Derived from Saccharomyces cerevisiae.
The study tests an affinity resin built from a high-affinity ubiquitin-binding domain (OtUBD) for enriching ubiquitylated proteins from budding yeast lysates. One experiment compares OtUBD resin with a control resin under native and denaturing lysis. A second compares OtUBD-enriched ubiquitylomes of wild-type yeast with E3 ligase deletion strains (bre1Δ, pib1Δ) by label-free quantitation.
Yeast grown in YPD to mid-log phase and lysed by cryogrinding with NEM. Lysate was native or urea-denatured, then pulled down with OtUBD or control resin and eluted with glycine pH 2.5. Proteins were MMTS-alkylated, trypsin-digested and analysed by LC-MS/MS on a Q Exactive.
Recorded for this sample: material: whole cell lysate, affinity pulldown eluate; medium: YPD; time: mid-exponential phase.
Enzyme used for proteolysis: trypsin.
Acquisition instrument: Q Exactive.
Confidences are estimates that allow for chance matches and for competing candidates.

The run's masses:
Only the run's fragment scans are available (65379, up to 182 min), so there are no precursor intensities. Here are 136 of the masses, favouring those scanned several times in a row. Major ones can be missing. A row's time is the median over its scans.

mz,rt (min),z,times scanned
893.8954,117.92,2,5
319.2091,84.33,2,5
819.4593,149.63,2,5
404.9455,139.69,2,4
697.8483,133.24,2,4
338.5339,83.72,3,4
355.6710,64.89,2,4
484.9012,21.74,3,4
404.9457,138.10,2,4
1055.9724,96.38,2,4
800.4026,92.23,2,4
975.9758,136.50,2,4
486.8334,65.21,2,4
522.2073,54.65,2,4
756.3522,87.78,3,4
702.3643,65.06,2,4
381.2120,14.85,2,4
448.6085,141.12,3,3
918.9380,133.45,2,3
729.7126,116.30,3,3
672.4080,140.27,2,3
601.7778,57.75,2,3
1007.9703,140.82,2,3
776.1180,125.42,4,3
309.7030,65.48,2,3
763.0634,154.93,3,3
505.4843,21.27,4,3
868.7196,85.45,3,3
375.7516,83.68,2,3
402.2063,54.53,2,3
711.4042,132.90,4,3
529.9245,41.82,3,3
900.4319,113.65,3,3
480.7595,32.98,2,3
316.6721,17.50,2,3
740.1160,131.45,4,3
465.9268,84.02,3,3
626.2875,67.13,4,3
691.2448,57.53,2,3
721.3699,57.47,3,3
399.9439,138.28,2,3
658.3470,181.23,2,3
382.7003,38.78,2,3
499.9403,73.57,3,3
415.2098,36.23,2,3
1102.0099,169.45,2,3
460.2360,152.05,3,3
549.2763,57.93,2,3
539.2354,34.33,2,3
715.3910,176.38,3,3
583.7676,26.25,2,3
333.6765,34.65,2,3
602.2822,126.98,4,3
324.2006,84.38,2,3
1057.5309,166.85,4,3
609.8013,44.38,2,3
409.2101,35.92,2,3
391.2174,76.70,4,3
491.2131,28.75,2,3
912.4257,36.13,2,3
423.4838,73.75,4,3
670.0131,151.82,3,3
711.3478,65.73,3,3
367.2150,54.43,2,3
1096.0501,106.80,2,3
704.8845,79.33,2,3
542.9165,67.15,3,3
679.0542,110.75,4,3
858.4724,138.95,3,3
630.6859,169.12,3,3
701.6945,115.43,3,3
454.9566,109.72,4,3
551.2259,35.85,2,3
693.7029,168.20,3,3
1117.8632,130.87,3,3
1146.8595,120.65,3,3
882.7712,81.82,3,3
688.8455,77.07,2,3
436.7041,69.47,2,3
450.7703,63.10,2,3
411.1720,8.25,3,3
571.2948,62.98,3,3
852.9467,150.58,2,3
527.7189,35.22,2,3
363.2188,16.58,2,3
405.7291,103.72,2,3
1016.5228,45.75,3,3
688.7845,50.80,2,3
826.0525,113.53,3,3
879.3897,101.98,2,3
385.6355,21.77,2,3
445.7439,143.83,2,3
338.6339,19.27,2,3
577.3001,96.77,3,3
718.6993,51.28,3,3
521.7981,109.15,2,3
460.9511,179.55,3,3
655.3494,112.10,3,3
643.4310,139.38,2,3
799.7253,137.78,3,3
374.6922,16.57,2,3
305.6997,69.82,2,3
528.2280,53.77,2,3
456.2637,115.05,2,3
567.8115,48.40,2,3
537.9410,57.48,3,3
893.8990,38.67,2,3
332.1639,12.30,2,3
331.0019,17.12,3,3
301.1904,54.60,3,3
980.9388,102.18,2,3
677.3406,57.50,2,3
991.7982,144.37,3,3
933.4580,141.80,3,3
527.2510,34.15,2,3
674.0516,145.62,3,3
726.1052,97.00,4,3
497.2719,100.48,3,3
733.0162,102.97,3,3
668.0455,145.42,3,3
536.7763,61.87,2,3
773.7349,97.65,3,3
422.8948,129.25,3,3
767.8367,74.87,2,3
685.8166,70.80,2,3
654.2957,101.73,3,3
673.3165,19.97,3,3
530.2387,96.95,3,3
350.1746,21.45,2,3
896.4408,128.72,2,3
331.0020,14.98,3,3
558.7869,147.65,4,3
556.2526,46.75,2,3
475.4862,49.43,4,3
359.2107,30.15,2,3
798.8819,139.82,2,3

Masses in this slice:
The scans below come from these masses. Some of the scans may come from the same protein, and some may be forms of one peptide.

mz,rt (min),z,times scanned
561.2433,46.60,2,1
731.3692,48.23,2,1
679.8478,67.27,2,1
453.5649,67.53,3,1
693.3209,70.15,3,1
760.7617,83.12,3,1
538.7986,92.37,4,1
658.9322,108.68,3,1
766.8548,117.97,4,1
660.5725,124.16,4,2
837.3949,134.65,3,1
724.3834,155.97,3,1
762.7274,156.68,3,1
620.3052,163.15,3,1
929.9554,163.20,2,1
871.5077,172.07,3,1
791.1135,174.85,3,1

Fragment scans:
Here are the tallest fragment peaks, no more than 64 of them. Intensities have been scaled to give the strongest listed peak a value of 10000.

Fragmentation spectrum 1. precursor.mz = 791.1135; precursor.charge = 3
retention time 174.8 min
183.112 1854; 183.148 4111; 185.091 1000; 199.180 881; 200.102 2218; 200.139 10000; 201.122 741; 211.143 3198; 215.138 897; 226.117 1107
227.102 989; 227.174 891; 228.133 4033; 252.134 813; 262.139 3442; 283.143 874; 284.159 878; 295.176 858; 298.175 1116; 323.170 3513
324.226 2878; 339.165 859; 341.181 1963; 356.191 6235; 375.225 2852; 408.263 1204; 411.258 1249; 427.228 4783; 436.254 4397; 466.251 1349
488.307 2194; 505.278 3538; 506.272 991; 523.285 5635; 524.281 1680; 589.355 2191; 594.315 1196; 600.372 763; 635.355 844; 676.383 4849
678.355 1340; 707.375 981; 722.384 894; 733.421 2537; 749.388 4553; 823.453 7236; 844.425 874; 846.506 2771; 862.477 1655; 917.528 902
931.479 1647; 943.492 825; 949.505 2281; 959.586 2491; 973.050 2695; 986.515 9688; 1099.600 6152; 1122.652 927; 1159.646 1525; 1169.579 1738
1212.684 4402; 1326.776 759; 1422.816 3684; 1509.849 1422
Rank 1: NIQAPPGAISPILLYFSTLLDK - almost certain
Source protein: Clathrin heavy chain (CHC1, P22137)
Assigned peaks:
y2 262.139
y3 375.225
y4 488.307
y5 589.355
y6 676.383
y7 823.453
y8 986.515
y9 1099.600
y10 1212.684
y12 1422.816
y13 1509.849
y18^2 973.050
b2 228.133
b3 356.191
b4 427.228
b5 524.281
b7 678.355
b8 749.388
b9 862.477
b10 949.505
b12 1159.646
b3-NH3 339.165
b5-H2O 506.272
a2 200.139
internal IS-H2O 183.112
internal PI-CO 183.148
internal SP 185.091
internal IL-CO 199.180
internal QA 200.102
internal IS 201.122
internal PI 211.143
internal TL 215.138
internal PGA 226.117
internal IL 227.174
internal PPG 252.134
internal ISP 298.175
internal APPG 323.170
internal PIL 324.226
internal ISPI 411.258
internal PPGAI 436.254
internal PPGAIS 523.285
internal PILLY 600.372

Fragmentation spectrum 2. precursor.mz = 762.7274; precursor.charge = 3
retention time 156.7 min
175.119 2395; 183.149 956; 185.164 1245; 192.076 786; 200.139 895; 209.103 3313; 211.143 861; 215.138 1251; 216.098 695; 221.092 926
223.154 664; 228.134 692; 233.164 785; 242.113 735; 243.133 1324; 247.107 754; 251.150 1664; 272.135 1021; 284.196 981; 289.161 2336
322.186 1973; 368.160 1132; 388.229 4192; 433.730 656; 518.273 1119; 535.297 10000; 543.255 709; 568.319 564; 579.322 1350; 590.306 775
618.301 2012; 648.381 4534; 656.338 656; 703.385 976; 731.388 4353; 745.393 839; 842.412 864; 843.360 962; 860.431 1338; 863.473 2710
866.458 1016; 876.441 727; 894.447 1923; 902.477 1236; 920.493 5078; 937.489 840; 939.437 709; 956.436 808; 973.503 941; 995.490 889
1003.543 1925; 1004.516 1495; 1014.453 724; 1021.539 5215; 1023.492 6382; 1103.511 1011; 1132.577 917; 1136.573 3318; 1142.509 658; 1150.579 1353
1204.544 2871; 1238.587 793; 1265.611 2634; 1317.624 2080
Rank 1: YGFIHLYELETGTNLFVNR - highly likely
Source protein: Clathrin heavy chain (CHC1, P22137)
Assigned peaks:
y1 175.119
y2 289.161
y3 388.229
y4 535.297
y5 648.381
y7 863.473
y8 920.493
y9 1021.539
y10 1150.579
b2 221.092
b3 368.160
b5 618.301
b6 731.388
b7 894.447
b8 1023.492
b9 1136.573
b10 1265.611
b15^2 876.441
y2-NH3 272.135
y4-NH3 518.273
y6-NH3 745.393
y8-H2O 902.477
y9-NH3 1004.516
y10-H2O 1132.577
a5 590.306
a7 866.458
a8 995.490
internal NL-CO 200.139
internal EL-CO 215.138
internal TN 216.098
internal IH-CO 223.154
internal NL 228.134
internal EL 243.133
internal IH 251.150
internal HLYE 543.255

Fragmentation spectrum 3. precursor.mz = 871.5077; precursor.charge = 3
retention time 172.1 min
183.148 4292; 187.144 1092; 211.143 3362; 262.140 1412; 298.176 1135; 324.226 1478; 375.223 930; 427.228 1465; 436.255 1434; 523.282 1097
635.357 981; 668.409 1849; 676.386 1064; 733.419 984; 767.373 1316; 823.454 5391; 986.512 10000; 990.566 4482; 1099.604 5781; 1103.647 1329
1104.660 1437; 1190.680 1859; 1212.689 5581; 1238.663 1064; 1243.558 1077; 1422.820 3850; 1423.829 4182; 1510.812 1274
Against scan 1, the neutral mass is about 241.18 Da heavier. Shared peaks include scan 1's y2, y3, y6, y7, y8, y9, y10 and y12. Shifted by that mass: that scan's b4 to 668.409 (b6 here), b8 to 990.566 (b10 here), b9 to 1103.647 (b11 here), b10 to 1190.680 (b12 here).
Rank 1: LKNIQAPPGAISPILLYFSTLLDK - highly likely
Source protein: Clathrin heavy chain (CHC1, P22137)
Assigned peaks:
y2 262.140
y3 375.223
y6 676.386
y7 823.454
y8 986.512
y9 1099.604
y10 1212.689
y12 1422.820
b6 668.409
b10 990.566
b11 1103.647
b12 1190.680
b13-H2O^2 635.357
internal PI-CO 183.148
internal PI 211.143
internal ISP 298.176
internal PIL 324.226
internal NIQA 427.228
internal PPGAI 436.255
internal PPGAIS 523.282
b11+i 1104.660
y12+i 1423.829

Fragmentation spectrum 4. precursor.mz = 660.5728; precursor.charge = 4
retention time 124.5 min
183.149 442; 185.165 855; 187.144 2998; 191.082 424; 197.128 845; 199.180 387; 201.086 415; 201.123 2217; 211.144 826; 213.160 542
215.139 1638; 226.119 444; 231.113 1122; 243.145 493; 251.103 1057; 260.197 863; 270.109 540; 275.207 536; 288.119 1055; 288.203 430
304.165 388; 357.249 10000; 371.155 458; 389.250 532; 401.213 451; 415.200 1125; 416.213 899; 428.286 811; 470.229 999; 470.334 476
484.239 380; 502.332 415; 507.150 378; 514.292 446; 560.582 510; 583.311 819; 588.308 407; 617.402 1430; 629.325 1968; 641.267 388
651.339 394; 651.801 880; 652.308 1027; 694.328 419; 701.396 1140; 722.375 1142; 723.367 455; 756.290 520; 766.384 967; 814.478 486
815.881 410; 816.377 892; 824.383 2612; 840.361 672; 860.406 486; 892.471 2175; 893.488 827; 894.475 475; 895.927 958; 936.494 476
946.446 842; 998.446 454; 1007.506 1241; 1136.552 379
Rank 1: ITAESVFTAAPYNHENGIAC[Trioxidation]INKK - less likely
Source protein: Clathrin heavy chain (CHC1, P22137), if the peptide is right
Assigned peaks:
y2 275.207
y3 389.250
y4 502.332
y8 894.475
y15^2 860.406
y16^2 895.927
y17^2 946.446
b2 215.139
b15^2 816.377
y14-H2O^2 815.881
b2-H2O 197.128
b5-H2O 484.239
b6-H2O 583.311
a2 187.144

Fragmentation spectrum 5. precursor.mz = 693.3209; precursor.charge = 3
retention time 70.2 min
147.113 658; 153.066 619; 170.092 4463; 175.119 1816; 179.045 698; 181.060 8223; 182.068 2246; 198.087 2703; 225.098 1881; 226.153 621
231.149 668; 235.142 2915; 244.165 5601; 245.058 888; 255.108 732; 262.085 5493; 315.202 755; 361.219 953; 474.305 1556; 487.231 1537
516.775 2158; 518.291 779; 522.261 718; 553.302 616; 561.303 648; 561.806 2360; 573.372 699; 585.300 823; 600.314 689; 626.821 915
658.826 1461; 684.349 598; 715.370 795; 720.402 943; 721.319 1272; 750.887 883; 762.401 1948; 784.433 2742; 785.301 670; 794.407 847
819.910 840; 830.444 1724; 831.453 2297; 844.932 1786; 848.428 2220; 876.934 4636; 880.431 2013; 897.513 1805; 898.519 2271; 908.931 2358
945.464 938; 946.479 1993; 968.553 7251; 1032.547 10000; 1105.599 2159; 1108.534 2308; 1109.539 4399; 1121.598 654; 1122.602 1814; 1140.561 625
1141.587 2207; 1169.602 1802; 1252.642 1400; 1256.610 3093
Rank 1: NM[Oxidation]GGDSAIMHPSQM[Dioxidation]VISVR - about even / NM[Oxidation]GGDSAIM[Dioxidation]HPSQMVISVR - less likely
Localization is not certain.
Source protein: Clathrin heavy chain (CHC1, P22137)
Assigned peaks (first sequence):
y1 175.119
y3 361.219
y4 474.305
y5 573.372
y11^2 658.826
y12^2 715.370
y13^2 750.887
y14^2 794.407
y16^2 880.431
y17^2 908.931
b2 262.085
b2-CH4SO 198.087
b2-NH3 245.058
b3-CH4SO 255.108

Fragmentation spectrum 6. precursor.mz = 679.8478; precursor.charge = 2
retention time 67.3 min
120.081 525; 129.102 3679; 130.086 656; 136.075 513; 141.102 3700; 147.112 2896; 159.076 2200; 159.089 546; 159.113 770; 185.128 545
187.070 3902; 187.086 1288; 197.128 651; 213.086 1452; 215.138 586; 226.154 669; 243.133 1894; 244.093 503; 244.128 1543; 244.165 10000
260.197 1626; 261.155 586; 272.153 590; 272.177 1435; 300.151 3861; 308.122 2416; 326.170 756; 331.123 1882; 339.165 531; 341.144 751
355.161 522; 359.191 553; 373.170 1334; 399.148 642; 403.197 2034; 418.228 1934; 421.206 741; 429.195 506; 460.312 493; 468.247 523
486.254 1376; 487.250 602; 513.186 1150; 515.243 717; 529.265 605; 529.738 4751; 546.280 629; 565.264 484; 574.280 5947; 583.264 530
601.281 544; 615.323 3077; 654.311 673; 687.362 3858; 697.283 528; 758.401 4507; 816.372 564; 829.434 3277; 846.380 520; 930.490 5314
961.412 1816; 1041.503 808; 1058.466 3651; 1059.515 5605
Rank 1: DAIETAAISQDPK - highly likely
Source protein: Clathrin heavy chain (CHC1, P22137)
Assigned peaks:
y1 147.112
y2 244.165
y3 359.191
y4 487.250
y5 574.280
y6 687.362
y7 758.401
y8 829.434
y9 930.490
y10 1059.515
b2 187.070
b3 300.151
b4 429.195
b6 601.281
y1-H2O 129.102
y1-NH3 130.086
y2-H2O 226.154
b6-H2O 583.264
b7-H2O 654.311
a2 159.076
internal AI 185.128
internal DP 213.086
internal IE-CO 215.138
internal IE 243.133
internal QD 244.093
internal TAA 244.128
internal SQD 331.123
internal QDP 341.144
internal ETAA 373.170

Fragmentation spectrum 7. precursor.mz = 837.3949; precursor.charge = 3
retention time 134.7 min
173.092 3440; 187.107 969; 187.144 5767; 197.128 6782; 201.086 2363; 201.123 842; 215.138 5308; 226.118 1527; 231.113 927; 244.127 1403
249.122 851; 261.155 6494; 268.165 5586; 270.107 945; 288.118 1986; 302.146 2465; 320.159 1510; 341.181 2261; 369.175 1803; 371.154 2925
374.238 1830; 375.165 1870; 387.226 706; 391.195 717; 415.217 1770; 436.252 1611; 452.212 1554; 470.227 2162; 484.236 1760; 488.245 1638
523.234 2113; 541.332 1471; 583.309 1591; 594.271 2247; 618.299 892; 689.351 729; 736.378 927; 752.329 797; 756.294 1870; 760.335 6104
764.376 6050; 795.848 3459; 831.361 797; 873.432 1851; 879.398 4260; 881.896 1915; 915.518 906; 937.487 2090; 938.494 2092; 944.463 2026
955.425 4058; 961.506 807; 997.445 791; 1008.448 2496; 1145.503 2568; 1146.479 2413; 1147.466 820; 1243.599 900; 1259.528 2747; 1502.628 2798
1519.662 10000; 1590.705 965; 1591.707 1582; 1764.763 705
Rank 1: ITAESVFTAAPYNHEN[Deamidated]GIAC[Methylthio]INK - almost certain
Source protein: Clathrin heavy chain (CHC1, P22137)
Assigned peaks:
y2 261.155
y3 374.238
y4 523.234
y5 594.271
y7 764.376
y8 879.398
y9 1008.448
y10 1145.503
y13 1519.662
y13^2 760.335
y14 1590.705
y14^2 795.848
y15^2 831.361
y16^2 881.896
y17^2 955.425
b2 215.138
b4 415.217
y2-NH3 244.127
y13-NH3 1502.628
b2-H2O 197.128
b3-H2O 268.165
b5-H2O 484.236
b6-H2O 583.309
a2 187.144
internal TA 173.092
internal SV 187.107
internal AE 201.086
internal FT-H2O 231.113
internal FT 249.122
internal AES-H2O 270.107
internal AES 288.118
internal FTA 320.159
internal TAAP 341.181
internal PYN 375.165
internal FTAA 391.195
internal PYNHEN[Deamidated] 756.294
y14+i 1591.707

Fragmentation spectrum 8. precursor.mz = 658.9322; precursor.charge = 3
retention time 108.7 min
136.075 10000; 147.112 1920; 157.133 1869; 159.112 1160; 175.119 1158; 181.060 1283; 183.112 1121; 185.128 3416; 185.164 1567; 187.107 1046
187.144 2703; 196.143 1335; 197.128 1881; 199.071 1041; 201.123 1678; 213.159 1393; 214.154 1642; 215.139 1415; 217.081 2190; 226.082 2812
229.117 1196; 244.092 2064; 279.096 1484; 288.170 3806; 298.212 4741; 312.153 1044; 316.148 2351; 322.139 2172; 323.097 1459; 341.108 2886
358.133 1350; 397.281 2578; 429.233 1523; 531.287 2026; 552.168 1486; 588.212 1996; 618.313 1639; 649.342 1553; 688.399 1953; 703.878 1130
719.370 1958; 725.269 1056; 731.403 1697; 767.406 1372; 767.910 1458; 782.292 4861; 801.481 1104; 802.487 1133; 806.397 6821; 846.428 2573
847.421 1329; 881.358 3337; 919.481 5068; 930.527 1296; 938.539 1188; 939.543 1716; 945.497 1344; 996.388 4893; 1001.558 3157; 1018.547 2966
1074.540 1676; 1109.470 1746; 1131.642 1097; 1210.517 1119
Rank 1: ENDQYDTLDVGHYC[Methylthio]EK - almost certain
Source protein: Clathrin heavy chain (CHC1, P22137)
Assigned peaks:
y1 147.112
y4 588.212
y5 725.269
y6 782.292
y7 881.358
y8 996.388
y9 1109.470
y10 1210.517
b2 244.092
b2-H2O 226.082
b3-H2O 341.108
internal NDQ 358.133
internal TLDV 429.233
imm(Y) 136.075

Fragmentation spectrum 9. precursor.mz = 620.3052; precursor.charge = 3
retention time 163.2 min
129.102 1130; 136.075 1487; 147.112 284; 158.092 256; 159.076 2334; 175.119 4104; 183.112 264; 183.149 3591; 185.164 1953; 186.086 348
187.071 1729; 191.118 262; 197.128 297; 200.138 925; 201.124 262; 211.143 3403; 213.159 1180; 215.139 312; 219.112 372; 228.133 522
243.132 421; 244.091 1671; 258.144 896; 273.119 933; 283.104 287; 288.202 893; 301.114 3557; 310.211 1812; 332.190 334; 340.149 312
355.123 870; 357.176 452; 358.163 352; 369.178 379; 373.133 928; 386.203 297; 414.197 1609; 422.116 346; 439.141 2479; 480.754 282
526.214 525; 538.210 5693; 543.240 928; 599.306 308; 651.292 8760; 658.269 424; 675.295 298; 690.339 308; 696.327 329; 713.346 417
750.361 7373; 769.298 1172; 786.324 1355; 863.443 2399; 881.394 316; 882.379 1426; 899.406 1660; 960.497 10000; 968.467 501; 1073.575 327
Rank 1: DANLEDQLPLVIVC[Methylthio]DR - almost certain
Source protein: Clathrin heavy chain (CHC1, P22137)
Assigned peaks:
y1 175.119
y3 439.141
y4 538.210
y5 651.292
y6 750.361
y7 863.443
y8 960.497
y8^2 480.754
y9 1073.575
b2 187.071
b3 301.114
b4 414.197
b5 543.240
b6 658.269
b7 786.324
b8 899.406
y1-NH3 158.092
y3-NH3 422.116
b3-H2O 283.104
b5-NH3 526.214
b7-NH3 769.298
b8-H2O 881.394
b8-NH3 882.379
a2 159.076
a3 273.119
a4 386.203
internal LP-CO 183.149
internal LV-CO 185.164
internal AN 186.086
internal NL-CO 200.138
internal LP 211.143
internal LV 213.159
internal LE-CO 215.139
internal NL 228.133
internal LE 243.132
internal DQ 244.091
internal PLV 310.211
internal LED-H2O 340.149
internal EDQ-H2O 355.123
internal NLE 357.176
internal LED 358.163
internal EDQ 373.133

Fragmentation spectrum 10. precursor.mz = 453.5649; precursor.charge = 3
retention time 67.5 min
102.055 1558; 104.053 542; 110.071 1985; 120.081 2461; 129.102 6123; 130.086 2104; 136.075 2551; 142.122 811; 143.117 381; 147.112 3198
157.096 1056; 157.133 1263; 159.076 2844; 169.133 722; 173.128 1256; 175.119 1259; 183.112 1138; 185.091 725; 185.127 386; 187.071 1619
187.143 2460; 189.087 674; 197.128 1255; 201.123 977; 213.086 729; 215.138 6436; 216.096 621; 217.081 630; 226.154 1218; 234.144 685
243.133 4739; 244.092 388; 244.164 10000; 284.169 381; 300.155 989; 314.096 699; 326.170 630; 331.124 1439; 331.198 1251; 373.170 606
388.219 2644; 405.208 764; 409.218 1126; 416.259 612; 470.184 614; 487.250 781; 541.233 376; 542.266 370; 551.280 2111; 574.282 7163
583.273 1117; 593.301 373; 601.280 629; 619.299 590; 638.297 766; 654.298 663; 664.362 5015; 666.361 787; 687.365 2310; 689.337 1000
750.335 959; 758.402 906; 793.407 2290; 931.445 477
Same neutral mass as scan 6, in a different charge state and at about the same time. Shared peaks include that scan's b3, b6, y1, y2, y4, y5, y6 and y7.
Rank 1: DAIETAAISQDPK - almost certain
Source protein: Clathrin heavy chain (CHC1, P22137)
Assigned peaks:
y1 147.112
y2 244.164
y4 487.250
y5 574.282
y6 687.365
y7 758.402
b2 187.071
b3 300.155
b6 601.280
y1-H2O 129.102
y1-NH3 130.086
y2-H2O 226.154
b6-H2O 583.273
a2 159.076
internal SQD 331.124
internal ETAA 373.170
imm(E) 102.055

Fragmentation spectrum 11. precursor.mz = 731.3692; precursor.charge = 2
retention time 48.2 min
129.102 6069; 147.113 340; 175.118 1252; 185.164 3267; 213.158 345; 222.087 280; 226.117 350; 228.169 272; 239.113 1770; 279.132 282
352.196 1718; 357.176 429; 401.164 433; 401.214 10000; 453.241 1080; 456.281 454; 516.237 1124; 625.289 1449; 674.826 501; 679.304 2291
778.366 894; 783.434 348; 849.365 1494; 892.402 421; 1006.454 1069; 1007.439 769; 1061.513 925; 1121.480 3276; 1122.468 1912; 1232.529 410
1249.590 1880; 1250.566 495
Rank 1: IVKDNNVYDPER - almost certain
Source protein: Clathrin heavy chain (CHC1, P22137)
Assigned peaks:
y1 175.118
y3 401.214
y4 516.237
y5 679.304
y6 778.366
y7 892.402
y8 1006.454
y9 1121.480
y10 1249.590
y10^2 625.289
y11^2 674.826
b2 213.158
b4 456.281
b7 783.434
b9 1061.513
a2 185.164
internal VK 228.169

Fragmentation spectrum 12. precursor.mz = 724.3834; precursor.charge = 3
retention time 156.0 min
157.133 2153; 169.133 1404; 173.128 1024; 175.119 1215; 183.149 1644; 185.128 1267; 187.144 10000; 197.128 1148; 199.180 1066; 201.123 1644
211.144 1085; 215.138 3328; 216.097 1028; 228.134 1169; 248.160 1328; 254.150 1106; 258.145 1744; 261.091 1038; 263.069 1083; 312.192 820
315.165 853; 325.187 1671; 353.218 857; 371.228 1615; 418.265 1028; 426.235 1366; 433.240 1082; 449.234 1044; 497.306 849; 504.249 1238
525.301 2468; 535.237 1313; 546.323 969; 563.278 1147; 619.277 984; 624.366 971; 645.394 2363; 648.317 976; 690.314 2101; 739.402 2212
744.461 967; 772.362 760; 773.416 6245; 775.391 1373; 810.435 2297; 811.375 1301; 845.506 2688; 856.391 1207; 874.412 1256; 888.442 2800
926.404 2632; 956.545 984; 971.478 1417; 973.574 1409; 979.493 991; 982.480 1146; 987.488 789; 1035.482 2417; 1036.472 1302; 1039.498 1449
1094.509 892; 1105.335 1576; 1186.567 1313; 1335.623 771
Rank 1: ALMDNNIQANIQTVVQVATK - highly likely
Source protein: Clathrin heavy chain (CHC1, P22137)
Assigned peaks:
y2 248.160
y4 418.265
y5 546.323
y6 645.394
y7 744.461
y8 845.506
y9 973.574
b2 185.128
b7 772.362
y4-NH3^2 201.123
y9-NH3 956.545
a2 157.133

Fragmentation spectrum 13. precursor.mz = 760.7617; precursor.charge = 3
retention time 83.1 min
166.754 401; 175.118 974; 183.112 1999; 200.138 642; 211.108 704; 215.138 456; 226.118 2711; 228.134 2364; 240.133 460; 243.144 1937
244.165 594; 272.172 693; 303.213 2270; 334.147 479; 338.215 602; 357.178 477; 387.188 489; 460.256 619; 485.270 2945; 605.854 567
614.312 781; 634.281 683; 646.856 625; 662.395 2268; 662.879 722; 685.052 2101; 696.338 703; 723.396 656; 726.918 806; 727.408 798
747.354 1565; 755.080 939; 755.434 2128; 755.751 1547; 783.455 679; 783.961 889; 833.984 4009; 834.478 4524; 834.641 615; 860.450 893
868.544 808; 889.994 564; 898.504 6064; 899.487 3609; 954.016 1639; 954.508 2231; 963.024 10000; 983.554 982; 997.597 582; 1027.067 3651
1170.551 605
Rank 1: LNKEETIELARPVLQQDRK - almost certain
Source protein: Clathrin heavy chain (CHC1, P22137)
Assigned peaks:
y2 303.213
y8 983.554
y10^2 605.854
y11^2 662.395
y12^2 726.918
y13^2 783.455
y14^2 833.984
y15^2 898.504
y16^2 963.024
y17^2 1027.067
y17^3 685.052
b2 228.134
b4 485.270
b5 614.312
y15-NH3^2 889.994
y16-H2O^2 954.016
y16-NH3^2 954.508
b2-NH3 211.108
b3-H2O 338.215
a2 200.138
precursor-NH3^3 755.080
internal TI 215.138
internal NK 243.144
internal KEE 387.188
y13^2+i 783.961
y14^2+i 834.478

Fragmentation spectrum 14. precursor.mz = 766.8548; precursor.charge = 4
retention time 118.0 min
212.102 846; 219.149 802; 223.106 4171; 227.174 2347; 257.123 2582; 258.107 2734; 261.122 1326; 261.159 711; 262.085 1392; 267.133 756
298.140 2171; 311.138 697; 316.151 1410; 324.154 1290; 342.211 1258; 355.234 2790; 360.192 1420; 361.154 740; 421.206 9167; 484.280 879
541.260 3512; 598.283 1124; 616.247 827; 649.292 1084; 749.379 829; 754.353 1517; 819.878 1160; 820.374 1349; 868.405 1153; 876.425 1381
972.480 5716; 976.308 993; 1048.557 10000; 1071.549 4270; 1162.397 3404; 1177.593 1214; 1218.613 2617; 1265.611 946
Rank 1: KSGSNEEHKDGQPLMLMNSAM[Oxidation]NVQPTGF with an M+1 precursor - about even / KSGSNEEHKDGQPLMLM[Oxidation]NSAMNVQPTGF with an M+1 precursor - less likely
Localization is not certain.
Source protein: Clathrin heavy chain (CHC1, P22137)
Assigned peaks (first sequence):
y2 223.106
y3 324.154
y4 421.206
b4 360.192
b12^2 649.292
b14^2 754.353
b15^2 819.878
b16^2 876.425
internal M[Oxidation]NV 361.154
b15^2+i 820.374

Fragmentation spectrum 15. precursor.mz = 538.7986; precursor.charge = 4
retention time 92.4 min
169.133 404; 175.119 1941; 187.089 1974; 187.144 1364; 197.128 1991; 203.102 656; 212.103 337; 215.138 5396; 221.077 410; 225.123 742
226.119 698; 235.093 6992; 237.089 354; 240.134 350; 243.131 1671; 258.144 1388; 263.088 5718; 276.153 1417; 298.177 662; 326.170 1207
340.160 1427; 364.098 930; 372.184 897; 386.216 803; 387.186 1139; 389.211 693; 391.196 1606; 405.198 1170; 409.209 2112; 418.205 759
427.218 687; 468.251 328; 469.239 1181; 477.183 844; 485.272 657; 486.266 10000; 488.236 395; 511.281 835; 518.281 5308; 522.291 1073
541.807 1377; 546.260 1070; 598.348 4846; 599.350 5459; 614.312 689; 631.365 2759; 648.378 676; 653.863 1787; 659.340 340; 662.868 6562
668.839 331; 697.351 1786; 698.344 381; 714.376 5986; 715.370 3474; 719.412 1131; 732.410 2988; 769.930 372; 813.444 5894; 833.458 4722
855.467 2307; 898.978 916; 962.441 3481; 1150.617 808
Compared with scan 13, the neutral mass is about 128.10 Da lighter. The peaks in common include scan 13's b4 and b5. Shifted by that mass, divided by the ion's charge: scan 13's y2 to 175.119 (y1 here), y8 to 855.467 (y7 here), y10^2 to 541.807 (y9^2 here), y11^2 to 598.348 (y10^2 here), y12^2 to 662.868 (y11^2 here).
Rank 1: LNKEETIELARPVLQQDR - almost certain
Source protein: Clathrin heavy chain (CHC1, P22137)
Assigned peaks:
y1 175.119
y3 418.205
y4 546.260
y5 659.340
y7 855.467
y9^2 541.807
y10^2 598.348
y11^2 662.868
y12^2 719.412
y13^2 769.930
y15^2 898.978
b4 485.272
b5 614.312
b6 715.370
y11-H2O^2 653.863
b6-H2O 697.351
internal NKE 372.184
internal KEE 387.186
internal KEET 488.236

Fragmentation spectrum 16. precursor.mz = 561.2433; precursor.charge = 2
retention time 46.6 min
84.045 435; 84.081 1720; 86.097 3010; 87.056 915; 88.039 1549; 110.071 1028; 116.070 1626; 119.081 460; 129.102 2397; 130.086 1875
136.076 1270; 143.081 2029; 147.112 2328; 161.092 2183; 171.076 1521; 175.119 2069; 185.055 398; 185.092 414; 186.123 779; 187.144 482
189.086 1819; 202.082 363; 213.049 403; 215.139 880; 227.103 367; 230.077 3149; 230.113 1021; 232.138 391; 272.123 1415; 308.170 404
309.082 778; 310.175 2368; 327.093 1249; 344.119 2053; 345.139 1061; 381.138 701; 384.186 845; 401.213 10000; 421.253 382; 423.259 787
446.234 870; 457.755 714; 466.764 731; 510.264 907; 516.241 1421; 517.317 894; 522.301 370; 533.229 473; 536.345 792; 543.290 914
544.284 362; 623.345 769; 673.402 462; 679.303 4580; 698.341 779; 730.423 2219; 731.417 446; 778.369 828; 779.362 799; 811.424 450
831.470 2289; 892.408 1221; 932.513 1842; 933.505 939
Compared with scan 11, this peptide measures about 340.25 Da lighter. Recurring here: scan 11's y1, y3, y4, y5, y6 and y7.
Rank 1: DNNVYDPER - highly likely
Source protein: Clathrin heavy chain (CHC1, P22137)
Assigned peaks:
y1 175.119
y3 401.213
y4 516.241
y5 679.303
y6 778.369
y7 892.408
b2 230.077
b3 344.119
y3-NH3 384.186
b2-NH3 213.049
b3-NH3 327.093
a1 88.039
a2 202.082
imm(E-H2O) 84.045
imm(N) 87.056
imm(Y) 136.076
Likely interfering peptide: STTTGHLIYK (2+), giving y1 147.112, b2 189.086, y2 310.175, y3 423.259, y4 536.345, y5 673.402, b7 698.341, y6 730.423, b8 811.424, y7 831.470, y8 932.513

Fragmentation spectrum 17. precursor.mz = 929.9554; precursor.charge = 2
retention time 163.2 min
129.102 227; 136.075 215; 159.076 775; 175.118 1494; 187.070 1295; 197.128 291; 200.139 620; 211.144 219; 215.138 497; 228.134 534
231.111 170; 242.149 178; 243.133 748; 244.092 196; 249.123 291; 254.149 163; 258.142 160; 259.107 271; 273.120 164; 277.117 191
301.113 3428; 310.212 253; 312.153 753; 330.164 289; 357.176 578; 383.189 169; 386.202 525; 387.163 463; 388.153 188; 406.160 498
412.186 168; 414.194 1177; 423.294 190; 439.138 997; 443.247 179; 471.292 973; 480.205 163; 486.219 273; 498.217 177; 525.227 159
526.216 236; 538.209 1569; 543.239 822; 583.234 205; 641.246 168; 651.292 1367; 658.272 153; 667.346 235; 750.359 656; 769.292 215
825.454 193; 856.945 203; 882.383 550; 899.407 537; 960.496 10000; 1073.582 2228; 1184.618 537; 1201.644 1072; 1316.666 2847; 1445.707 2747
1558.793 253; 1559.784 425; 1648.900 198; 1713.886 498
The same neutral mass as scan 9, at another charge and at about the same time. The peaks in common include that scan's b8, y1, y3, y4, y5, y6, y8 and y9.
Rank 1: DANLEDQLPLVIVC[Methylthio]DR - almost certain
Source protein: Clathrin heavy chain (CHC1, P22137)
Assigned peaks:
y1 175.118
y3 439.138
y4 538.209
y5 651.292
y6 750.359
y8 960.496
y9 1073.582
y10 1201.644
y11 1316.666
y12 1445.707
y13 1558.793
b2 187.070
b3 301.113
b4 414.194
b5 543.239
b8 899.407
y10-NH3 1184.618
b5-H2O 525.227
b5-NH3 526.216
b7-NH3 769.292
b8-NH3 882.383
a2 159.076
a3 273.120
a4 386.202
internal NL-CO 200.139
internal LP 211.144
internal LE-CO 215.138
internal NL 228.134
internal QL 242.149
internal LE 243.133
internal DQ 244.092
internal PLV 310.212
internal NLE 357.176
internal LPLV 423.294
internal LEDQ 486.219
y13+i 1559.784

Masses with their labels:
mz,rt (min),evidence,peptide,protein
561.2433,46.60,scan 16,DNNVYDPER,CHC1
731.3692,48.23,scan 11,IVKDNNVYDPER,CHC1
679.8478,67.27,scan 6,DAIETAAISQDPK,CHC1
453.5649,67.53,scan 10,DAIETAAISQDPK,CHC1
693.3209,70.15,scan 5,NM[Oxidation]GGDSAIMHPSQM[Dioxidation]VISVR (site uncertain),CHC1
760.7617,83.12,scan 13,LNKEETIELARPVLQQDRK,CHC1
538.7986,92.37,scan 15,LNKEETIELARPVLQQDR,CHC1
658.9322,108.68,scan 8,ENDQYDTLDVGHYC[Methylthio]EK,CHC1
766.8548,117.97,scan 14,KSGSNEEHKDGQPLMLMNSAM[Oxidation]NVQPTGF with an M+1 precursor (site uncertain),CHC1
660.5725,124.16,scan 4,ITAESVFTAAPYNHENGIAC[Trioxidation]INKK (only a guess),"CHC1, if the peptide is right"
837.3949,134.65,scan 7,ITAESVFTAAPYNHEN[Deamidated]GIAC[Methylthio]INK,CHC1
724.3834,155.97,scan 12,ALMDNNIQANIQTVVQVATK,CHC1
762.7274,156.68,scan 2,YGFIHLYELETGTNLFVNR,CHC1
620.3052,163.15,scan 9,DANLEDQLPLVIVC[Methylthio]DR,CHC1
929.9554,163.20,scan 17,DANLEDQLPLVIVC[Methylthio]DR,CHC1
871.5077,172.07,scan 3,LKNIQAPPGAISPILLYFSTLLDK,CHC1
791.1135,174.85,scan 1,NIQAPPGAISPILLYFSTLLDK,CHC1

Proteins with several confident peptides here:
- Scans 1, 2, 3, 5, 6, 7, 8, 9, 10, 11, 12, 13, 14, 15, 16 and 17: 14 peptides of Clathrin heavy chain (CHC1, P22137). These scans cover residues 64-82, 285-326, 405-428, 431-449, 675-694, 753-764, 771-786, 902-917, 1542-1554 and 1626-1653 of its 1653 residues. Scan 4 may belong here too.